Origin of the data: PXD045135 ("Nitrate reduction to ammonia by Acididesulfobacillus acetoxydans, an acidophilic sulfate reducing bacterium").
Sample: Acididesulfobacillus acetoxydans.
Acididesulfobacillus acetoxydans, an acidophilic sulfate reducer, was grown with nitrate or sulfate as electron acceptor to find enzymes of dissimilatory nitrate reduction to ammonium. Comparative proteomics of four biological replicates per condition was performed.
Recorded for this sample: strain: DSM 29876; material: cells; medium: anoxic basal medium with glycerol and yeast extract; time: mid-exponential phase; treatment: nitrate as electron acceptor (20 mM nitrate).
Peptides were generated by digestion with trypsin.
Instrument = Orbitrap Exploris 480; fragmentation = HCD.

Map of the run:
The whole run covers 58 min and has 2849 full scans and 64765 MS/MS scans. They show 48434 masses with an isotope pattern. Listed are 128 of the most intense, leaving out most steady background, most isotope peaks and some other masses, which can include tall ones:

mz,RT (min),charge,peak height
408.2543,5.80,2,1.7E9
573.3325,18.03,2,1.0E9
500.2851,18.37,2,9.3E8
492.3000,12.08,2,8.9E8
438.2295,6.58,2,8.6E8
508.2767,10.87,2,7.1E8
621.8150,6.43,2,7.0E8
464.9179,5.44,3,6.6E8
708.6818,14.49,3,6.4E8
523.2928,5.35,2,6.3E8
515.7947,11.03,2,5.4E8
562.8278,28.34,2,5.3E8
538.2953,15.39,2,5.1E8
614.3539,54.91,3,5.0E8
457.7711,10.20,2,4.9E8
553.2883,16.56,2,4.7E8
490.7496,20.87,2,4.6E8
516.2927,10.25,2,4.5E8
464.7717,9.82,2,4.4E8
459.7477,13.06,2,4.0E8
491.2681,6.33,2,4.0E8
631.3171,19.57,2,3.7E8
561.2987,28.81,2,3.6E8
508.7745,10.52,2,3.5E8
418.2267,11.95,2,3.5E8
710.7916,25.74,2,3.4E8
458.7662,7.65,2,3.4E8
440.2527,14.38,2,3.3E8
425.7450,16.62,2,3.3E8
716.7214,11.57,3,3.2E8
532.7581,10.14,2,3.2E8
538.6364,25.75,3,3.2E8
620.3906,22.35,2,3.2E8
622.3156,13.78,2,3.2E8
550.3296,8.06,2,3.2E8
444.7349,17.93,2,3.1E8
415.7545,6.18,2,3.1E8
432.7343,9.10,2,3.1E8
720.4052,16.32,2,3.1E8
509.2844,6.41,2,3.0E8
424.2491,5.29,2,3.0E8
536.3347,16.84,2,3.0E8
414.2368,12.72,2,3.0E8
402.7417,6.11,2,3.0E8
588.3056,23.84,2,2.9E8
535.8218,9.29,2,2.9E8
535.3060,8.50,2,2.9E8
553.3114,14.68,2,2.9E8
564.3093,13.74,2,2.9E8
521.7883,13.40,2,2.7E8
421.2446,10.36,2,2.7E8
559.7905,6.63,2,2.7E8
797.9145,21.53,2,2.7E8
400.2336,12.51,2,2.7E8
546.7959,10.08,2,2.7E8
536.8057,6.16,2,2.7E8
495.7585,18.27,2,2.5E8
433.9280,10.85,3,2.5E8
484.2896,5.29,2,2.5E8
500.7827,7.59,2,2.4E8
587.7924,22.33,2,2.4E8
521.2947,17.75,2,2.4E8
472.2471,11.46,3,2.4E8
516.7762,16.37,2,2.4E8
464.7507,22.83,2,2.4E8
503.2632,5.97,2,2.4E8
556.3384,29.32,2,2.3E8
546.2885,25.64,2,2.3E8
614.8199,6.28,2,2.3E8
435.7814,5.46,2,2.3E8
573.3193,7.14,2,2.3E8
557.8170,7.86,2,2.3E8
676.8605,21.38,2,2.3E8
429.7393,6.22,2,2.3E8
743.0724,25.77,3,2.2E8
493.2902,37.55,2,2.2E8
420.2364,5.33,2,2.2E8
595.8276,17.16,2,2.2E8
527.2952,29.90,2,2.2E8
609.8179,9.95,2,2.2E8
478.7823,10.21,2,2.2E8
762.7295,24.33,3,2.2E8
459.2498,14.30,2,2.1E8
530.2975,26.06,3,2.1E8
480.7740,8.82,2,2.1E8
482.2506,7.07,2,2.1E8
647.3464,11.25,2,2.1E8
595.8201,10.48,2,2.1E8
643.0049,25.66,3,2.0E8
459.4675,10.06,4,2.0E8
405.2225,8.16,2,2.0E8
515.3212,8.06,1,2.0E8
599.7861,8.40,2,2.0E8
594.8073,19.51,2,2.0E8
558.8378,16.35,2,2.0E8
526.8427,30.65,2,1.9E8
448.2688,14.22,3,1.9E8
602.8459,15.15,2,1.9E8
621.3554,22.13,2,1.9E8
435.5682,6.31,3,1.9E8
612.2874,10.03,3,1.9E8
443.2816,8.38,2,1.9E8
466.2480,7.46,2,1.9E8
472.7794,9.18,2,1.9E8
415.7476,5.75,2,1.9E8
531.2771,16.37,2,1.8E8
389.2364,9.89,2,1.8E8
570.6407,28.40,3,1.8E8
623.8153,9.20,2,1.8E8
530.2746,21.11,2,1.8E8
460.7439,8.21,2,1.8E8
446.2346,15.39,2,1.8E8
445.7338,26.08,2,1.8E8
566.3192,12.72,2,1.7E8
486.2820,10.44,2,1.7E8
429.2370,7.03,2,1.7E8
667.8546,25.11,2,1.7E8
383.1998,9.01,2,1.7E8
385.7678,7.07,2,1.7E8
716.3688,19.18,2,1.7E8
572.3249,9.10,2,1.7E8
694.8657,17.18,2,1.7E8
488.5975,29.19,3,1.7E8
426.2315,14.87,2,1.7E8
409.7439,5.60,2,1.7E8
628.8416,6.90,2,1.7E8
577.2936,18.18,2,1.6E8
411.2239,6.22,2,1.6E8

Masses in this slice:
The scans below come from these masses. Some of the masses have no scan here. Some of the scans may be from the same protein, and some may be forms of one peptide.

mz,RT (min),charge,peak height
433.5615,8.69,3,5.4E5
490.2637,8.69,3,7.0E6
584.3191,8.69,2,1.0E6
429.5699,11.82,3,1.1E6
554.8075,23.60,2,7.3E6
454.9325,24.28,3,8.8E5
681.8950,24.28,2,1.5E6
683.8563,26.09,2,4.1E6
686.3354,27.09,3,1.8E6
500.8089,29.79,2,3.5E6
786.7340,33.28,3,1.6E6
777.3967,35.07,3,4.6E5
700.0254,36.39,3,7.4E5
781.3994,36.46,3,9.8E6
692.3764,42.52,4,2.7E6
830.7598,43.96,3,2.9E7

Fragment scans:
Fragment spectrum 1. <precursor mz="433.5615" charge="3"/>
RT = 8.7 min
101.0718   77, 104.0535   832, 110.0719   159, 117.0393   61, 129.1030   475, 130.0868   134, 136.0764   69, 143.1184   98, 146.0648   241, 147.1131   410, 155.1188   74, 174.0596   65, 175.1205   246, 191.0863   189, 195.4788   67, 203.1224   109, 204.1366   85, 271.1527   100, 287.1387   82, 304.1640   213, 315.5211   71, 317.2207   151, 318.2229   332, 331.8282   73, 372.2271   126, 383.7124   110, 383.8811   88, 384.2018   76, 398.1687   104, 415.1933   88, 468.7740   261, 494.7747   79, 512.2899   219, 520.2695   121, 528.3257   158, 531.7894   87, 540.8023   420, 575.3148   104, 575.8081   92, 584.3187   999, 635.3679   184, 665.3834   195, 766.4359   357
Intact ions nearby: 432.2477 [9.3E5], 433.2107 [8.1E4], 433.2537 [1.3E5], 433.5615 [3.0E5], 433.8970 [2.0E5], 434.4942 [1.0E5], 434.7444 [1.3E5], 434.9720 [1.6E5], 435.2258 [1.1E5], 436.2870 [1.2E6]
Peak labels: 147.1131 y1 +K; 204.1366 y2 +G; 372.2271 y4 +PA; 528.3257 y5 +R; 665.3834 y6 +H; 766.4359 y7 +T; 468.7740 y9^2 +GL; 512.2899 y10^2 +S; 540.8023 y11^2 +G; 584.3187 y12^2 +S; 129.1030 y1-H2O; 130.0868 y1-NH3; 531.7894 y11-H2O^2; 575.3148 y12-H2O^2; 575.8081 y12-NH3^2; 191.0863 a2; 104.0535 immonium M; 110.0719 immonium H
Possible peptides:
1) MSGSGLTHRPAGK (almost certain)

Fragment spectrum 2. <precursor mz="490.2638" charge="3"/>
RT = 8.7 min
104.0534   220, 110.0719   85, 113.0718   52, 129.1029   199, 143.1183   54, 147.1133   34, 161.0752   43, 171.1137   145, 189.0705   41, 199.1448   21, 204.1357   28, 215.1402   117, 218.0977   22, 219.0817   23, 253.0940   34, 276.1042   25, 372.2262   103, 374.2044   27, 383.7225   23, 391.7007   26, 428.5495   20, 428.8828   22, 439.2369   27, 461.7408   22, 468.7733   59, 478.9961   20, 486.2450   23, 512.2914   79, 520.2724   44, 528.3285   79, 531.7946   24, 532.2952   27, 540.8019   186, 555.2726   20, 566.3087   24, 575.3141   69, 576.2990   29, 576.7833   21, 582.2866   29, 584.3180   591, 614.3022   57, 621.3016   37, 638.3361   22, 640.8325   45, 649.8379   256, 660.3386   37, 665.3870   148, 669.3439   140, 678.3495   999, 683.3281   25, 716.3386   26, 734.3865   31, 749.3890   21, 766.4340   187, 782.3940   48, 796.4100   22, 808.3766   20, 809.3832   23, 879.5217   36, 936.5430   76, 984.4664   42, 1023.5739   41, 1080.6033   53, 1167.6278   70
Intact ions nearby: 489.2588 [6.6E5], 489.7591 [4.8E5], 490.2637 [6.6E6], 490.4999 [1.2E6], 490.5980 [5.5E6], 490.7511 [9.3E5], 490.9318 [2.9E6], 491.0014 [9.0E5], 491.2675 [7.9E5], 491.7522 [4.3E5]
Against scan 1, the neutral mass is about 170.11 Da heavier. The two peak together, so the shorter may have broken off the longer in the ion source. The peaks in common include scan 1's y4, y5, y6, y7, y9^2, y10^2, y11^2 and y12^2.
Peak labels: 147.1133 y1 +K; 204.1357 y2 +G; 372.2262 y4 +PA; 528.3285 y5 +R; 665.3870 y6 +H; 766.4340 y7 +T; 383.7225 y7^2; 879.5217 y8 +L; 936.5430 y9 +G; 468.7733 y9^2; 1023.5739 y10 +S; 512.2914 y10^2; 1080.6033 y11 +G; 540.8019 y11^2; 1167.6278 y12 +S; 584.3180 y12^2; 649.8379 y13^2 +M; 678.3495 y14^2 +G; 171.1137 b2 +IG; 129.1029 y1-H2O; 531.7946 y11-H2O^2; 575.3141 y12-H2O^2; 640.8325 y13-H2O^2; 669.3439 y14-H2O^2; 143.1183 a2; 161.0752 internal GM-CO; 189.0705 internal GM; 215.1402 internal LT; 219.0817 internal MS; 276.1042 internal GMS; 104.0534 immonium M; 110.0719 immonium H; 532.2952 y11-H2O^2+i
Possible peptides:
1) IGMSGSGLTHRPAGK (almost certain)

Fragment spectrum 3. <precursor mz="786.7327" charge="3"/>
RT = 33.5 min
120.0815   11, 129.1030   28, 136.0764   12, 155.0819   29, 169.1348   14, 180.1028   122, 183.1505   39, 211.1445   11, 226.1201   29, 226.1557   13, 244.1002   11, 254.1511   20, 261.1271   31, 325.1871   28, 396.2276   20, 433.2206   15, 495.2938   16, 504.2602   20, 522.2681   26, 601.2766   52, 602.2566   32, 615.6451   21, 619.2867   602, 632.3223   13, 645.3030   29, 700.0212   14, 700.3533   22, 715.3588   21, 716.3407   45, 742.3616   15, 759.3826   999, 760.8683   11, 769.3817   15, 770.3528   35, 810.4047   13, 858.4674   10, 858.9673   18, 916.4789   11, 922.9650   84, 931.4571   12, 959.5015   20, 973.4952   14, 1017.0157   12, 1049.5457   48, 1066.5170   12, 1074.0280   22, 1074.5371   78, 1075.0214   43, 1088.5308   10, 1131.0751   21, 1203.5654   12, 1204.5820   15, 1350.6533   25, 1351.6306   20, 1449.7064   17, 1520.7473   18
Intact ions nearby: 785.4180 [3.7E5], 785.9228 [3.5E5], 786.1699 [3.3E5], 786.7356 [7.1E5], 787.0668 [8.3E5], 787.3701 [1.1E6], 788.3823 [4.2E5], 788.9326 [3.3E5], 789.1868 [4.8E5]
Peak labels: 504.2602 y4; 632.3223 y5 +Q; 769.3817 y6 +H; 1088.5308 y9 +TAF; 1203.5654 y10 +D; 1350.6533 y11 +F; 1449.7064 y12 +V; 1520.7473 y13 +A; 760.8683 y13^2; 810.4047 y14^2 +V; 922.9650 y16^2 +PQ; 1049.5457 y19^2 +PGV; 261.1271 b2 +LM(ox); 716.3407 y12-H2O^2; 120.0815 immonium F
Possible peptides:
1) LM(ox)PGVPQVAVFDTAFHQTMPR (highly likely)

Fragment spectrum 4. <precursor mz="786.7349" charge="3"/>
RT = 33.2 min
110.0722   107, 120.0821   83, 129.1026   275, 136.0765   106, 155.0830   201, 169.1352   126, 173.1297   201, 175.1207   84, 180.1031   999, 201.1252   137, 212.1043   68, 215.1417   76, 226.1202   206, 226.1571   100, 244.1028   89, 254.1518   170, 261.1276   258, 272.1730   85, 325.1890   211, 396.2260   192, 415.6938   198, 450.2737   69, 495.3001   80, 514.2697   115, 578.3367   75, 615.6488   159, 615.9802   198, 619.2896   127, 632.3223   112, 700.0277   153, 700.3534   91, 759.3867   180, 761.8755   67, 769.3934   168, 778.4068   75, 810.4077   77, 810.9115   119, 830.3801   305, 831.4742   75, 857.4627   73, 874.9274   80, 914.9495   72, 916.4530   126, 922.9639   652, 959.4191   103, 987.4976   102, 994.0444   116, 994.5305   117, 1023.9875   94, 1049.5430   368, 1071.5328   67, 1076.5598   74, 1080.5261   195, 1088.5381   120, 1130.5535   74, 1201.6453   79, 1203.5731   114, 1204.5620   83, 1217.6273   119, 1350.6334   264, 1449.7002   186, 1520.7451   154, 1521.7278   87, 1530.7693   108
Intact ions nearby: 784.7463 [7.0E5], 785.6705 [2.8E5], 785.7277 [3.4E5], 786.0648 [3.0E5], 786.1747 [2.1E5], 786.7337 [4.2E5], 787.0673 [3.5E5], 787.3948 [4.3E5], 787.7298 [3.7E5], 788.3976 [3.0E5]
The same precursor as scan 3 and at about the same time. Recurring here: that scan's y9, y10, y11, y12, y13, y14^2, y16^2 and y19^2.
Peak labels: 175.1207 y1 +R; 272.1730 y2 +P; 632.3223 y5 +QTM; 916.4530 y7 +FH; 987.4976 y8 +A; 1088.5381 y9 +T; 1203.5731 y10 +D; 1350.6334 y11 +F; 1449.7002 y12 +V; 1520.7451 y13 +A; 810.4077 y14^2 +V; 922.9639 y16^2 +PQ; 1049.5430 y19^2 +PGV; 700.0277 y19^3; 261.1276 b2 +LM(ox); 514.2697 b5 +PGV; 450.2737 b5-CH4SO; 254.1518 internal PGV; 325.1890 internal VPQ; 396.2260 internal PQVA; 578.3367 internal PGVPQV; 110.0722 immonium H; 120.0821 immonium F; 810.9115 y14^2+i
Possible peptides:
1) LM(ox)PGVPQVAVFDTAFHQTMPR (almost certain)

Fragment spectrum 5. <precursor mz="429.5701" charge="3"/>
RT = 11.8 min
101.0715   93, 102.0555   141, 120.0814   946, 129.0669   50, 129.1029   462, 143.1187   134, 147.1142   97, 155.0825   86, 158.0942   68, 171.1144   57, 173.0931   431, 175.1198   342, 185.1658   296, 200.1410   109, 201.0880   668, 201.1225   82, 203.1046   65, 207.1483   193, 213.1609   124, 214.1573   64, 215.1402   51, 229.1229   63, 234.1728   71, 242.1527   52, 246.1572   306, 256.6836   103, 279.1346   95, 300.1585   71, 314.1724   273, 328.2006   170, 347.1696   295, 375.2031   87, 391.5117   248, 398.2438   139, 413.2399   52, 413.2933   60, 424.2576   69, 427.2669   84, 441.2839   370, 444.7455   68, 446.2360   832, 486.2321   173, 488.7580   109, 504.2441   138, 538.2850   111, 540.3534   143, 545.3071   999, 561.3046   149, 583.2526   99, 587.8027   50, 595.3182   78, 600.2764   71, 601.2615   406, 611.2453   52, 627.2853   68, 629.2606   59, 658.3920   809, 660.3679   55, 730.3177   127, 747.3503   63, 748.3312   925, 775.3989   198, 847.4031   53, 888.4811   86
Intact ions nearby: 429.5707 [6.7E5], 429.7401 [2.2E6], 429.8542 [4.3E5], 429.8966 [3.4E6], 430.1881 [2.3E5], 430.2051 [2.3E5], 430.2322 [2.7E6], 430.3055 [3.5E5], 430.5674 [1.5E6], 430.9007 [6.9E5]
Peak labels: 175.1198 y1 +R; 246.1572 y2 +A; 375.2031 y3 +E; 486.2321 y4 +E(-h2o); 600.2764 y5 +N; 747.3503 y6 +F; 200.1410 b2 +AK; 328.2006 b3 +Q; 441.2839 b4 +I; 540.3534 b5 +V; 158.0942 y1-NH3; 583.2526 y5-NH3; 730.3177 y6-NH3; 424.2576 b4-NH3; 101.0715 immonium Q; 102.0555 immonium E; 120.0814 immonium F
Possible peptides:
1) AKQIVFNE(-h2o)EAR (more likely than not)
2) AKQIVFNEE(-h2o)AR (less likely)

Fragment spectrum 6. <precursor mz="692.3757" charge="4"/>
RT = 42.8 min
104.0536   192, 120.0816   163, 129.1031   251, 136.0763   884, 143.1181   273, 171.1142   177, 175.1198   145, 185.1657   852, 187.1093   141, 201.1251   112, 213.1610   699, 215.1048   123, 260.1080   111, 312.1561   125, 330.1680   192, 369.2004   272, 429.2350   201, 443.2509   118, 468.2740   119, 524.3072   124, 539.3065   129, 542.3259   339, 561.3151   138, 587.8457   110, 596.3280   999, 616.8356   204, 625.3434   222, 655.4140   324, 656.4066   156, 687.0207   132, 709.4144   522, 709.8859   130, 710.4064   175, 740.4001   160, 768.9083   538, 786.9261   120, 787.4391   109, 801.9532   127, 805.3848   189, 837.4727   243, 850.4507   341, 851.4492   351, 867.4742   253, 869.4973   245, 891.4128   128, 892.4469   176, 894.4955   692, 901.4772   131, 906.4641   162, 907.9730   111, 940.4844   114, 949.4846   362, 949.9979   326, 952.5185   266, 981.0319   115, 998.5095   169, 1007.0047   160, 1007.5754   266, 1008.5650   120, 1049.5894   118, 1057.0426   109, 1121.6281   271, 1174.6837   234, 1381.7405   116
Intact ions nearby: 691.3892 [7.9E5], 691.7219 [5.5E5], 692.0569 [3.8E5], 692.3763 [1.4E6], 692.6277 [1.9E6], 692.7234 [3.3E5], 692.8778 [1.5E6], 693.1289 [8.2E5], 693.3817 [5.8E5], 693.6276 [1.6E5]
Peak labels: 175.1198 y1 +R; 369.2004 y3 +GH; 468.2740 y4 +V; 539.3065 y5 +A; 596.3280 y6 +G; 709.4144 y7 +I; 837.4727 y8 +Q; 894.4955 y9 +G; 1007.5754 y10 +L; 1121.6281 y11 +N; 561.3151 y11^2; 625.3434 y12^2 +Q; 740.4001 y14^2 +VM; 768.9083 y15^2 +G; 850.4507 y16^2 +Y; 949.4846 y18^2 +PT; 1007.0047 y19^2 +D; 213.1610 b2 +LV; 542.3259 b5 +LDT; 655.4140 b6 +L; 869.4973 b8 +VD; 616.8356 y12-NH3^2; 892.4469 y17-NH3^2; 940.4844 y18-H2O^2; 524.3072 b5-H2O; 1049.5894 b10-H2O; 185.1657 a2; 143.1181 internal LG-CO; 171.1142 internal LG; 187.1093 internal VD-CO; 215.1048 internal VD; 260.1080 internal MQ; 312.1561 internal VDP; 330.1680 internal LDT; 429.2350 internal VLDT; 443.2509 internal LDTL; 104.0536 immonium M; 136.0763 immonium Y
Possible peptides:
1) LVLDTLVDPTYGVMQNLGQIGAVGHR (almost certain)

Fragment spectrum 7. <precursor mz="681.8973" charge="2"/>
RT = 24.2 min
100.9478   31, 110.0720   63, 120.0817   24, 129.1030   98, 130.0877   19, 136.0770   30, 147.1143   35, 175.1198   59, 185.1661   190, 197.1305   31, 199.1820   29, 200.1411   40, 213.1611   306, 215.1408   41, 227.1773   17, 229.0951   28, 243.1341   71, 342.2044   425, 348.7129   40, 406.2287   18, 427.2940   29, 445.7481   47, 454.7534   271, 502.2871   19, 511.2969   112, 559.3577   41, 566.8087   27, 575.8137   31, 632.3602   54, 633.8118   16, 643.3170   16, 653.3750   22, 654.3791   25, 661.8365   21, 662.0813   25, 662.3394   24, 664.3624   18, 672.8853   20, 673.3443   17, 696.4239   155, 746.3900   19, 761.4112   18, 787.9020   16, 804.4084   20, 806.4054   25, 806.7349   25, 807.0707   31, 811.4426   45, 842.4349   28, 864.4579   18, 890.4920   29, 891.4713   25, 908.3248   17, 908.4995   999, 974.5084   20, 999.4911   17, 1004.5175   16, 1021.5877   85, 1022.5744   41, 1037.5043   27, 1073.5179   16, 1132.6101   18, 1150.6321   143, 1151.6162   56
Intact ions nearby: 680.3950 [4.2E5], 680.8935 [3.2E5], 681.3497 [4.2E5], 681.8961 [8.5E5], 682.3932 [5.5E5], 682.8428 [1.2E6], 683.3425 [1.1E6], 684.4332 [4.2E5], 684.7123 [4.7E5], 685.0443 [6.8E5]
Peak labels: 175.1198 y1 +R; 559.3577 y5; 696.4239 y6 +H; 348.7129 y6^2; 811.4426 y7 +D; 406.2287 y7^2; 908.4995 y8 +P; 454.7534 y8^2; 1021.5877 y9 +I; 511.2969 y9^2; 1150.6321 y10 +E; 575.8137 y10^2; 632.3602 y11^2 +L; 213.1611 b2 +VL; 342.2044 b3 +E; 890.4920 y8-H2O; 891.4713 y8-NH3; 445.7481 y8-H2O^2; 502.2871 y9-H2O^2; 1132.6101 y10-H2O; 566.8087 y10-H2O^2; 185.1661 a2; 672.8853 precursor-H2O^2; 215.1408 internal LE-CO; 243.1341 internal LE; 110.0720 immonium H
Possible peptides:
1) VLEIPDHTVAIR (almost certain)

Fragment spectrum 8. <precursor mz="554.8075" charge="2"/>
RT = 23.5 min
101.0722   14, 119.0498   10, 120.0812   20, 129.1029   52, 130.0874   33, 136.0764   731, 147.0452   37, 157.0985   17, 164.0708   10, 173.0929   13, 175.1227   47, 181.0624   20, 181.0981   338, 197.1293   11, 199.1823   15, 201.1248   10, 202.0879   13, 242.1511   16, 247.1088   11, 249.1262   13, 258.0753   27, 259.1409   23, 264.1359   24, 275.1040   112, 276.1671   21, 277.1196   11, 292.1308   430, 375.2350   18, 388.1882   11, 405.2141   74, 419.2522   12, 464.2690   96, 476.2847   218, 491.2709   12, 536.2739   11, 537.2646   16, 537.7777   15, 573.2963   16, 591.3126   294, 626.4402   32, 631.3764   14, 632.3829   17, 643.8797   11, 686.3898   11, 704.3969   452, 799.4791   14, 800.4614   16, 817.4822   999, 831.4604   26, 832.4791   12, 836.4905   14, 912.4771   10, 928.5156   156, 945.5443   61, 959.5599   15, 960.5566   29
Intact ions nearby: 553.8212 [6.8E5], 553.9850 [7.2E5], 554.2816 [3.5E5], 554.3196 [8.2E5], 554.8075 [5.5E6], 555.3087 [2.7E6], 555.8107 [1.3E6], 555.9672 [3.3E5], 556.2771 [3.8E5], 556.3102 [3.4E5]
Peak labels: 276.1671 y2 +TR; 375.2350 y3 +V; 476.2847 y4 +T; 591.3126 y5 +D; 704.3969 y6 +L; 817.4822 y7 +L; 945.5443 y8 +Q; 292.1308 b2 +YQ; 405.2141 b3 +L; 259.1409 y2-NH3; 573.2963 y5-H2O; 686.3898 y6-H2O; 800.4614 y7-NH3; 928.5156 y8-NH3; 464.2690 y8-H2O^2; 275.1040 b2-NH3; 388.1882 b3-NH3; 264.1359 a2; 201.1248 internal TV; 242.1511 internal QL; 101.0722 immonium Q; 136.0764 immonium Y
Possible peptides:
1) YQLLDTVTR (almost certain)

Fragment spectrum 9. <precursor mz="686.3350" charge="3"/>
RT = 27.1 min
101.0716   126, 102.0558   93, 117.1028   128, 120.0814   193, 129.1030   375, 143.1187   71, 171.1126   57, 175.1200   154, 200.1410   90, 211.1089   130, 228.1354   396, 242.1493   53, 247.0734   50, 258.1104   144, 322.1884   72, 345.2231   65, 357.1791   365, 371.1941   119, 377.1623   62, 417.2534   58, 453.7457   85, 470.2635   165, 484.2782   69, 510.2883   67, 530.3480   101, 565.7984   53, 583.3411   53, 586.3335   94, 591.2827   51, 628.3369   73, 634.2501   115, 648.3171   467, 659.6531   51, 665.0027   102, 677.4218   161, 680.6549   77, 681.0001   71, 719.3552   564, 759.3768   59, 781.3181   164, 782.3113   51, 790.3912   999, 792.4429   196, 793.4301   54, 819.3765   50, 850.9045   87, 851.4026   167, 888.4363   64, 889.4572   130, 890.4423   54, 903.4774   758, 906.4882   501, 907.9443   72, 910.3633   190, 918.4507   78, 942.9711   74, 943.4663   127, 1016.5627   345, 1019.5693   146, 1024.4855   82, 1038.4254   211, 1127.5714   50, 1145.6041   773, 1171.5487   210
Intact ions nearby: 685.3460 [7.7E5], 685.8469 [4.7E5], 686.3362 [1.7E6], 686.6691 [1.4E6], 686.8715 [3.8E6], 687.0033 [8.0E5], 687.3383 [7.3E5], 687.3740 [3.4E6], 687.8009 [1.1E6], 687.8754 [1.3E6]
Peak labels: 175.1200 y1 +R; 417.2534 y3 +NK; 530.3480 y4 +L; 677.4218 y5 +F; 792.4429 y6 +D; 906.4882 y7 +N; 453.7457 y7^2; 1019.5693 y8 +I; 510.2883 y8^2; 634.2501 b5; 781.3181 b6 +F; 910.3633 b7 +E; 1038.4254 b8 +Q; 889.4572 y7-NH3; 565.7984 y9-NH3^2; 665.0027 precursor-CH4SO^3; 680.6549 precursor-NH3^3; 371.1941 internal EQI; 101.0716 immonium Q; 102.0558 immonium E; 120.0814 immonium F
Possible peptides:
1) KENM(ox)DFEQINDFLNKR (almost certain)
Probably mixed in: VQELLAAGMDVAR (2+), giving 228.1354 b2; 357.1791 b3; 470.2635 b4; 648.3171 y6; 719.3552 y7; 790.3912 y8; 903.4774 y9; 1016.5627 y10; 1145.6041 y11

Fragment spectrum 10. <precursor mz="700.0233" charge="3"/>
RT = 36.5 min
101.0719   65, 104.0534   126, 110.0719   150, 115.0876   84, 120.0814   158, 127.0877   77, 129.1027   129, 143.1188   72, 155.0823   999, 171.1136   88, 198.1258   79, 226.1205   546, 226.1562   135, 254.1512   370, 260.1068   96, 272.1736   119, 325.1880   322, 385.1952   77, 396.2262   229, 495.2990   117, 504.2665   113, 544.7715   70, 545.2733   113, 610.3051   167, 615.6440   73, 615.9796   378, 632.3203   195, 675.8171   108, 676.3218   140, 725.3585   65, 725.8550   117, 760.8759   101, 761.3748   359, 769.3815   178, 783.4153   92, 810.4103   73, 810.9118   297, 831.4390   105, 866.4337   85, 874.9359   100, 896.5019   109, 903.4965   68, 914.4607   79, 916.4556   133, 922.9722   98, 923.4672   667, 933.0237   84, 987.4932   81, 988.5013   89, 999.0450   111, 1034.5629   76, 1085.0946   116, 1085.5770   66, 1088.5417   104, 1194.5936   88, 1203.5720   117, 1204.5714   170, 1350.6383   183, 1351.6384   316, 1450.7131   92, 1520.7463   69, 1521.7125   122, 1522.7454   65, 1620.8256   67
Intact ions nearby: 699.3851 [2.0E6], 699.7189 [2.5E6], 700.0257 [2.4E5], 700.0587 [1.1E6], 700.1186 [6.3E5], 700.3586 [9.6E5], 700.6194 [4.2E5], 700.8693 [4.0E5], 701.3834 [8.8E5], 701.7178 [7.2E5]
Compared with scan 3, this peptide measures about 260.13 Da lighter. Shared peaks include that scan's y6, y9, y10, y11, y13, y13^2, y14^2 and y16^2.
Peak labels: 272.1736 y2 +PR; 504.2665 y4 +TM; 632.3203 y5 +Q; 769.3815 y6 +H; 385.1952 y6^2; 916.4556 y7 +F; 987.4932 y8 +A; 1088.5417 y9 +T; 544.7715 y9^2; 1203.5720 y10 +D; 1350.6383 y11 +F; 675.8171 y11^2; 725.3585 y12^2 +V; 1520.7463 y13 +A; 760.8759 y13^2; 810.4103 y14^2 +V; 922.9722 y16^2 +PQ; 615.6440 y16^3; 155.0823 b2 +PG; 254.1512 b3 +V; 914.4607 y16-NH3^2; 127.0877 a2; 226.1562 a3; 325.1880 internal VPQ; 396.2262 internal PQVA; 495.2990 internal PQVAV; 101.0719 immonium Q; 104.0534 immonium M; 110.0719 immonium H; 120.0814 immonium F; 676.3218 y11^2+i; 988.5013 y8+i; 1204.5714 y10+i
Possible peptides:
1) PGVPQVAVFDTAFHQTMPR (almost certain)

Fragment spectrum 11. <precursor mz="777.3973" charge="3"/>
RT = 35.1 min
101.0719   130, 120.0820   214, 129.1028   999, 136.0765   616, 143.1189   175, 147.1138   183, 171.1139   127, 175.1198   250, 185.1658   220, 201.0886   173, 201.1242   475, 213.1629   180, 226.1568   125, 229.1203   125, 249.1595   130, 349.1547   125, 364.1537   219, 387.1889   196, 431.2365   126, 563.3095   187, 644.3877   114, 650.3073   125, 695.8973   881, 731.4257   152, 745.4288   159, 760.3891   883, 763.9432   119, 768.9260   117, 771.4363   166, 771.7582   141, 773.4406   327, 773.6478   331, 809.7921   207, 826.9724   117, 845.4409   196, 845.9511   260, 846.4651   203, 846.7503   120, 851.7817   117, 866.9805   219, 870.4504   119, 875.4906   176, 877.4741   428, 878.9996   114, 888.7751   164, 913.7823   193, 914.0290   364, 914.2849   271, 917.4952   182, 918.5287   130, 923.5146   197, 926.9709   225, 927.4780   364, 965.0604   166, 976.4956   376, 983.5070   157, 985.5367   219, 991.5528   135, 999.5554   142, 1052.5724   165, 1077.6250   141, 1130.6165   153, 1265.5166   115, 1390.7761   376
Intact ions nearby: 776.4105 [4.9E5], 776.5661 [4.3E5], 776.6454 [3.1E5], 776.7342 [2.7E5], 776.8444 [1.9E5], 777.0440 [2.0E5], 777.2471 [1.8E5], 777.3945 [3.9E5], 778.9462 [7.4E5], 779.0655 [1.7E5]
Peak labels: 175.1198 y1 +R; 999.5554 y7; 1130.6165 y8 +M; 760.3891 y11^2 +PYE; 845.4409 y13^2 +GL; 926.9709 y14^2 +Y; 983.5070 y15^2 +I; 201.0886 b2 +EA; 364.1537 b3 +Y; 136.0765 immonium Y; 927.4780 y14^2+i
Possible peptides:
1) EAYIYGLPYEMYEKYKIR picked at isotope +1 (highly likely)

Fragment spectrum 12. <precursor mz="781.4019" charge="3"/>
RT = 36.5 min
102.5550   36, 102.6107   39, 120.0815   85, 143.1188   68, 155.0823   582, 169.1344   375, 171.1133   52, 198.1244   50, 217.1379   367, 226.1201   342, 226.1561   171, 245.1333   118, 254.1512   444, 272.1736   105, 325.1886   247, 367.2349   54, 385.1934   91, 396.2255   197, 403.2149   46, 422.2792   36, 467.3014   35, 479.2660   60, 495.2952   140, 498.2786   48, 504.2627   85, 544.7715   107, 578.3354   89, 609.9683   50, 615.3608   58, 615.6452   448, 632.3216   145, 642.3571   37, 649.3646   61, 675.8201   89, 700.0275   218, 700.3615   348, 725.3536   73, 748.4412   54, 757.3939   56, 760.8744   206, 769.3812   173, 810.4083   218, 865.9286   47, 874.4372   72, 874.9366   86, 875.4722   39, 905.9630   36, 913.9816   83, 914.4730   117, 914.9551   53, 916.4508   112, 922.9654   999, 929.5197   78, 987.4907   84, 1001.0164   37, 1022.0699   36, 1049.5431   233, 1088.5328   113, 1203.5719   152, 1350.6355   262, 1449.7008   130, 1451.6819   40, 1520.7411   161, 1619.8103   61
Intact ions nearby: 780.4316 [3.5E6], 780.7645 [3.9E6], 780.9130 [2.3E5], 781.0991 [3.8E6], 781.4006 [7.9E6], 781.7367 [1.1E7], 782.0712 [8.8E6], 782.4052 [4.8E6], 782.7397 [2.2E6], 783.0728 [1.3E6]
Relative to scan 3, the neutral mass is about 15.99 Da lighter. Shared peaks include scan 3's y10, y11, y12, y13, y13^2, y14^2, y16^2 and y19^2. Shifted by that mass: that scan's b2 to 245.1333.
Peak labels: 272.1736 y2 +PR; 403.2149 y3 +M; 504.2627 y4 +T; 632.3216 y5 +Q; 769.3812 y6 +H; 385.1934 y6^2; 916.4508 y7 +F; 987.4907 y8 +A; 1088.5328 y9 +T; 544.7715 y9^2; 1203.5719 y10 +D; 1350.6355 y11 +F; 675.8201 y11^2; 1449.7008 y12 +V; 725.3536 y12^2; 1520.7411 y13 +A; 760.8744 y13^2; 1619.8103 y14 +V; 810.4083 y14^2; 874.4372 y15^2 +Q; 922.9654 y16^2 +P; 1001.0164 y18^2 +GV; 1049.5431 y19^2 +P; 700.0275 y19^3; 245.1333 b2 +LM; 498.2786 b5 +PGV; 865.9286 y15-NH3^2; 217.1379 a2; 143.1188 internal VA-CO; 155.0823 internal PG; 171.1133 internal VA; 198.1244 internal PQ-CO; 226.1201 internal PQ; 254.1512 internal PGV; 325.1886 internal VPQ; 396.2255 internal PQVA; 479.2660 internal PGVPQ; 495.2952 internal PQVAV; 578.3354 internal PGVPQV; 120.0815 immonium F; 700.3615 y19^3+i; 874.9366 y15^2+i
Possible peptides:
1) LMPGVPQVAVFDTAFHQTMPR (almost certain)

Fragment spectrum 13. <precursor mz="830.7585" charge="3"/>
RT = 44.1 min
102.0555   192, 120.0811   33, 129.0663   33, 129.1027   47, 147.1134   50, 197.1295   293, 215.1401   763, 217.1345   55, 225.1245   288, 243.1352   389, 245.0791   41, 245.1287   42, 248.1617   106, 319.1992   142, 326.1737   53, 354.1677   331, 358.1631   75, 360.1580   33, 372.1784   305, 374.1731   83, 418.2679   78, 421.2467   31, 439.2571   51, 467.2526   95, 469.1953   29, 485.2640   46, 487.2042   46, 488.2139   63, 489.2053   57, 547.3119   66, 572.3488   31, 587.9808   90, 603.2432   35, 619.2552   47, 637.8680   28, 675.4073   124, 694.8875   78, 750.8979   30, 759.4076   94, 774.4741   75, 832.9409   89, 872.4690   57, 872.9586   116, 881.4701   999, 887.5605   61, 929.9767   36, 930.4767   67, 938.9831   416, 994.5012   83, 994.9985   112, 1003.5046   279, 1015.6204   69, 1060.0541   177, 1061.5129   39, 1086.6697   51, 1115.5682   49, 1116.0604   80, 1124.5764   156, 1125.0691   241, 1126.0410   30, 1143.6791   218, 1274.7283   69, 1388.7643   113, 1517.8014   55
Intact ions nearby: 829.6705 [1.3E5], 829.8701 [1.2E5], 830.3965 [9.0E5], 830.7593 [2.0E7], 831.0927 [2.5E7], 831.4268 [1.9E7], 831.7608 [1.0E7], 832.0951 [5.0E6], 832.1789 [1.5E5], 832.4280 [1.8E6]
Peak labels: 147.1134 y1 +K; 248.1617 y2 +T; 319.1992 y3 +A; 418.2679 y4 +V; 547.3119 y5 +E; 675.4073 y6 +K; 774.4741 y7 +V; 887.5605 y8 +L; 1015.6204 y9 +Q; 1143.6791 y11 +GA; 572.3488 y11^2; 1274.7283 y12 +M; 637.8680 y12^2; 1388.7643 y13 +N; 694.8875 y13^2; 1517.8014 y14 +E; 759.4076 y14^2; 832.9409 y15^2 +F; 881.4701 y16^2 +P; 938.9831 y17^2 +D; 1003.5046 y18^2 +E; 1060.0541 y19^2 +L; 1124.5764 y20^2 +E; 243.1352 b2 +EI; 372.1784 b3 +E; 485.2640 b4 +L; 129.1027 y1-H2O; 750.8979 y14-NH3^2; 872.4690 y16-H2O^2; 872.9586 y16-NH3^2; 929.9767 y17-H2O^2; 930.4767 y17-NH3^2; 994.5012 y18-H2O^2; 994.9985 y18-NH3^2; 1115.5682 y20-H2O^2; 1116.0604 y20-NH3^2; 225.1245 b2-H2O; 354.1677 b3-H2O; 467.2526 b4-H2O; 102.0555 a1; 215.1401 a2; 129.0663 internal GA; 217.1345 internal PF-CO; 245.0791 internal ED; 245.1287 internal PF; 358.1631 internal LED; 360.1580 internal DPF; 374.1731 internal PFE; 487.2042 internal ELED; 488.2139 internal PFEN; 619.2552 internal PFENM; 120.0811 immonium F; 1125.0691 y20^2+i
Possible peptides:
1) EIELEDPFENMGAQLVKEVATK (almost certain)

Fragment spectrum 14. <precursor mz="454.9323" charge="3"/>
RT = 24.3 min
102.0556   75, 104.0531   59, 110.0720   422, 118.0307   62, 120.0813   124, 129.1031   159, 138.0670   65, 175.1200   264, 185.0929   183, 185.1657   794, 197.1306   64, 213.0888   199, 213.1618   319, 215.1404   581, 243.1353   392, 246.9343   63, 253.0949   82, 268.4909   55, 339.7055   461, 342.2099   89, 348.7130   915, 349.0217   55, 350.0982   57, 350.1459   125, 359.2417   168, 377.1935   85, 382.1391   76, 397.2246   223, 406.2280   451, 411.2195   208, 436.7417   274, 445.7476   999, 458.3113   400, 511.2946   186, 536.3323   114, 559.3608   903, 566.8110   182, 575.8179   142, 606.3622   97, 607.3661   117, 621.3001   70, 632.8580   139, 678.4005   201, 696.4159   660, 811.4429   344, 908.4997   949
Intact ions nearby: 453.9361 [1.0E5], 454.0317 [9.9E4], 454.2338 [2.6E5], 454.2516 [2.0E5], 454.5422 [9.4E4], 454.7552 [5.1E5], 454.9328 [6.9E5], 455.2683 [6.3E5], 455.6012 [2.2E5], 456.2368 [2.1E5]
Same neutral mass as scan 7, in a different charge state and at about the same time. Recurring here: that scan's y5, y6, y6^2, y7, y7^2, y8, y9^2 and y10^2.
Peak labels: 175.1200 y1 +R; 359.2417 y3 +AI; 458.3113 y4 +V; 559.3608 y5 +T; 696.4159 y6 +H; 348.7130 y6^2; 811.4429 y7 +D; 406.2280 y7^2; 908.4997 y8 +P; 511.2946 y9^2 +I; 575.8179 y10^2 +E; 213.1618 b2 +VL; 678.4005 y6-H2O; 339.7055 y6-H2O^2; 397.2246 y7-H2O^2; 445.7476 y8-H2O^2; 566.8110 y10-H2O^2; 185.1657 a2; 185.0929 internal PD-CO; 213.0888 internal PD; 215.1404 internal LE-CO; 243.1353 internal LE; 253.0949 internal DH; 350.1459 internal PDH; 621.3001 internal PDHTVA; 102.0556 immonium E; 110.0720 immonium H
Possible peptides:
1) VLEIPDHTVAIR (almost certain)

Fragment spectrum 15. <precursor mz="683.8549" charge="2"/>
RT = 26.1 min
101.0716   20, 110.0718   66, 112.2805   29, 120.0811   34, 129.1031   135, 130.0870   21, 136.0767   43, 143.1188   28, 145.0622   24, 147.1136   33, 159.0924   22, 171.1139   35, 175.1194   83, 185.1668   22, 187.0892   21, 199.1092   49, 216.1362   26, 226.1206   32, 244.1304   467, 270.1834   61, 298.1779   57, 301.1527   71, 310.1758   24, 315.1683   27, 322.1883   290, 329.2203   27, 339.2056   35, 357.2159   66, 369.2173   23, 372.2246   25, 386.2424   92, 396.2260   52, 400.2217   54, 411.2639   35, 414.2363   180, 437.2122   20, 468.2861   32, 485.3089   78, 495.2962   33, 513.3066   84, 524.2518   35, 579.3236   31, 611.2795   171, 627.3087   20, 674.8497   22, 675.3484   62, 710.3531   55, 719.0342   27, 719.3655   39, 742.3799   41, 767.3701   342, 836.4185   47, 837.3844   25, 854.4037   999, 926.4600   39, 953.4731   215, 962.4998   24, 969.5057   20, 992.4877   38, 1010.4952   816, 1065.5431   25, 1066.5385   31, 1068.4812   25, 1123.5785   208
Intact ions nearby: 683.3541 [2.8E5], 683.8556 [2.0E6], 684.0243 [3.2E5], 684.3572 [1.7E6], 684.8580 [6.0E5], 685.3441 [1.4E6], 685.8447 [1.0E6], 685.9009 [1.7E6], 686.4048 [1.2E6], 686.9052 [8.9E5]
Peak labels: 175.1194 y1 +R; 322.1883 y2 +F; 437.2122 y3 +D; 524.2518 y4 +S; 611.2795 y5 +S; 710.3531 y6 +V; 767.3701 y7 +G; 854.4037 y8 +S; 953.4731 y9 +V; 1010.4952 y10 +G; 1123.5785 y11 +L; 145.0622 b2 +SG; 244.1304 b3 +V; 357.2159 b4 +L; 414.2363 b5 +G; 513.3066 b6 +V; 837.3844 y8-NH3; 992.4877 y10-H2O; 226.1206 b3-H2O; 339.2056 b4-H2O; 396.2260 b5-H2O; 495.2962 b6-H2O; 216.1362 a3; 329.2203 a4; 386.2424 a5; 485.3089 a6; 674.8497 precursor-H2O^2; 675.3484 precursor-NH3^2; 143.1188 internal LG-CO; 171.1139 internal LG; 270.1834 internal GVL; 301.1527 internal GVSG; 120.0811 immonium F
Possible peptides:
1) SGVLGVSGVSSDFR (almost certain)

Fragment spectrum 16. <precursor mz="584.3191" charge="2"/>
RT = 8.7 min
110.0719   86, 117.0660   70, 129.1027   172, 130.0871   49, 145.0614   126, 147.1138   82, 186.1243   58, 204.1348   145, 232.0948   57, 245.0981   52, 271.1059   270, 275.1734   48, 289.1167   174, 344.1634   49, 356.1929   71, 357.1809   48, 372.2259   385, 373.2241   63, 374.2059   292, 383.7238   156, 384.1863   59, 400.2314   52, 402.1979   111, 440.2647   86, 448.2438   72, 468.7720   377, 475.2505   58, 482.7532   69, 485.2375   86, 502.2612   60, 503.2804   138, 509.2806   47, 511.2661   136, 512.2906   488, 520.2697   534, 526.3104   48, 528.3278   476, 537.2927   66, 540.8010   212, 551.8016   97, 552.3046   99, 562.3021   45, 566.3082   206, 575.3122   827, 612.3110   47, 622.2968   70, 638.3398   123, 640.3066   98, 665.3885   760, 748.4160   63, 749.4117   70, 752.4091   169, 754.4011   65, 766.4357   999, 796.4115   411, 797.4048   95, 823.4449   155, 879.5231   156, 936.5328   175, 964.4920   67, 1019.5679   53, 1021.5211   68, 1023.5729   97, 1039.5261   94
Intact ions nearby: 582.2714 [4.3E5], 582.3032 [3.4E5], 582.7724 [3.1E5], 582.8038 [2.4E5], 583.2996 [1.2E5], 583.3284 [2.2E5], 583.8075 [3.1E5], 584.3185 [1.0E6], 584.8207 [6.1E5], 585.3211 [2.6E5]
Relative to scan 1, the neutral mass is about 131.04 Da lighter. The two peak together, so the shorter may have broken off the longer in the ion source. Recurring here: scan 1's y2, y4, y5, y6, y7, y9^2, y10^2 and y11^2.
Peak labels: 147.1138 y1 +K; 204.1348 y2 +G; 275.1734 y3 +A; 372.2259 y4 +P; 528.3278 y5 +R; 665.3885 y6 +H; 766.4357 y7 +T; 383.7238 y7^2; 879.5231 y8 +L; 440.2647 y8^2; 936.5328 y9 +G; 468.7720 y9^2; 1023.5729 y10 +S; 512.2906 y10^2; 540.8010 y11^2 +G; 145.0614 b2 +SG; 232.0948 b3 +S; 289.1167 b4 +G; 402.1979 b5 +L; 640.3066 b7 +TH; 796.4115 b8 +R; 964.4920 b10 +PA; 482.7532 b10^2; 1021.5211 b11 +G; 511.2661 b11^2; 129.1027 y1-H2O; 130.0871 y1-NH3; 186.1243 y2-H2O; 748.4160 y7-H2O; 749.4117 y7-NH3; 503.2804 y10-H2O^2; 271.1059 b4-H2O; 384.1863 b5-H2O; 485.2375 b6-H2O; 622.2968 b7-H2O; 502.2612 b11-H2O^2; 117.0660 a2; 374.2059 a5; 612.3110 a7; 575.3122 precursor-H2O^2; 110.0719 immonium H
Possible peptides:
1) SGSGLTHRPAGK (almost certain)

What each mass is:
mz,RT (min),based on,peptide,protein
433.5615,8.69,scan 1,MSGSGLTHRPAGK,ackA
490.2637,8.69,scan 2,IGMSGSGLTHRPAGK,ackA
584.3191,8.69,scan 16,SGSGLTHRPAGK,ackA
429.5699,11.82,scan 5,AKQIVFNE(-h2o)EAR (uncertain),"groEL, if the peptide is right"
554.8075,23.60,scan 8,YQLLDTVTR,ackA
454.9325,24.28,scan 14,VLEIPDHTVAIR,ackA
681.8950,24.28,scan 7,VLEIPDHTVAIR,ackA
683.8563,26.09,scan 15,SGVLGVSGVSSDFR,ackA
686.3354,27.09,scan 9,KENM(ox)DFEQINDFLNKR,ackA
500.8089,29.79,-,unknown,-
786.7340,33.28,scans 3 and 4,LM(ox)PGVPQVAVFDTAFHQTMPR,ackA
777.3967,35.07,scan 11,EAYIYGLPYEMYEKYKIR picked at isotope +1,ackA
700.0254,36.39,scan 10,PGVPQVAVFDTAFHQTMPR,ackA
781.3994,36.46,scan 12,LMPGVPQVAVFDTAFHQTMPR,ackA
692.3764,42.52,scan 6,LVLDTLVDPTYGVMQNLGQIGAVGHR,ackA
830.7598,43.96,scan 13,EIELEDPFENMGAQLVKEVATK,groEL

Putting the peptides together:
- Scans 1, 2, 3, 4, 6, 7, 8, 9, 10, 11, 12, 14, 15 and 16: 11 peptides of Acetate kinase (ackA, A0A8S0Y446). These scans cover residues 15-23, 34-48, 54-91, 137-175 and 256-285 of its 399 residues.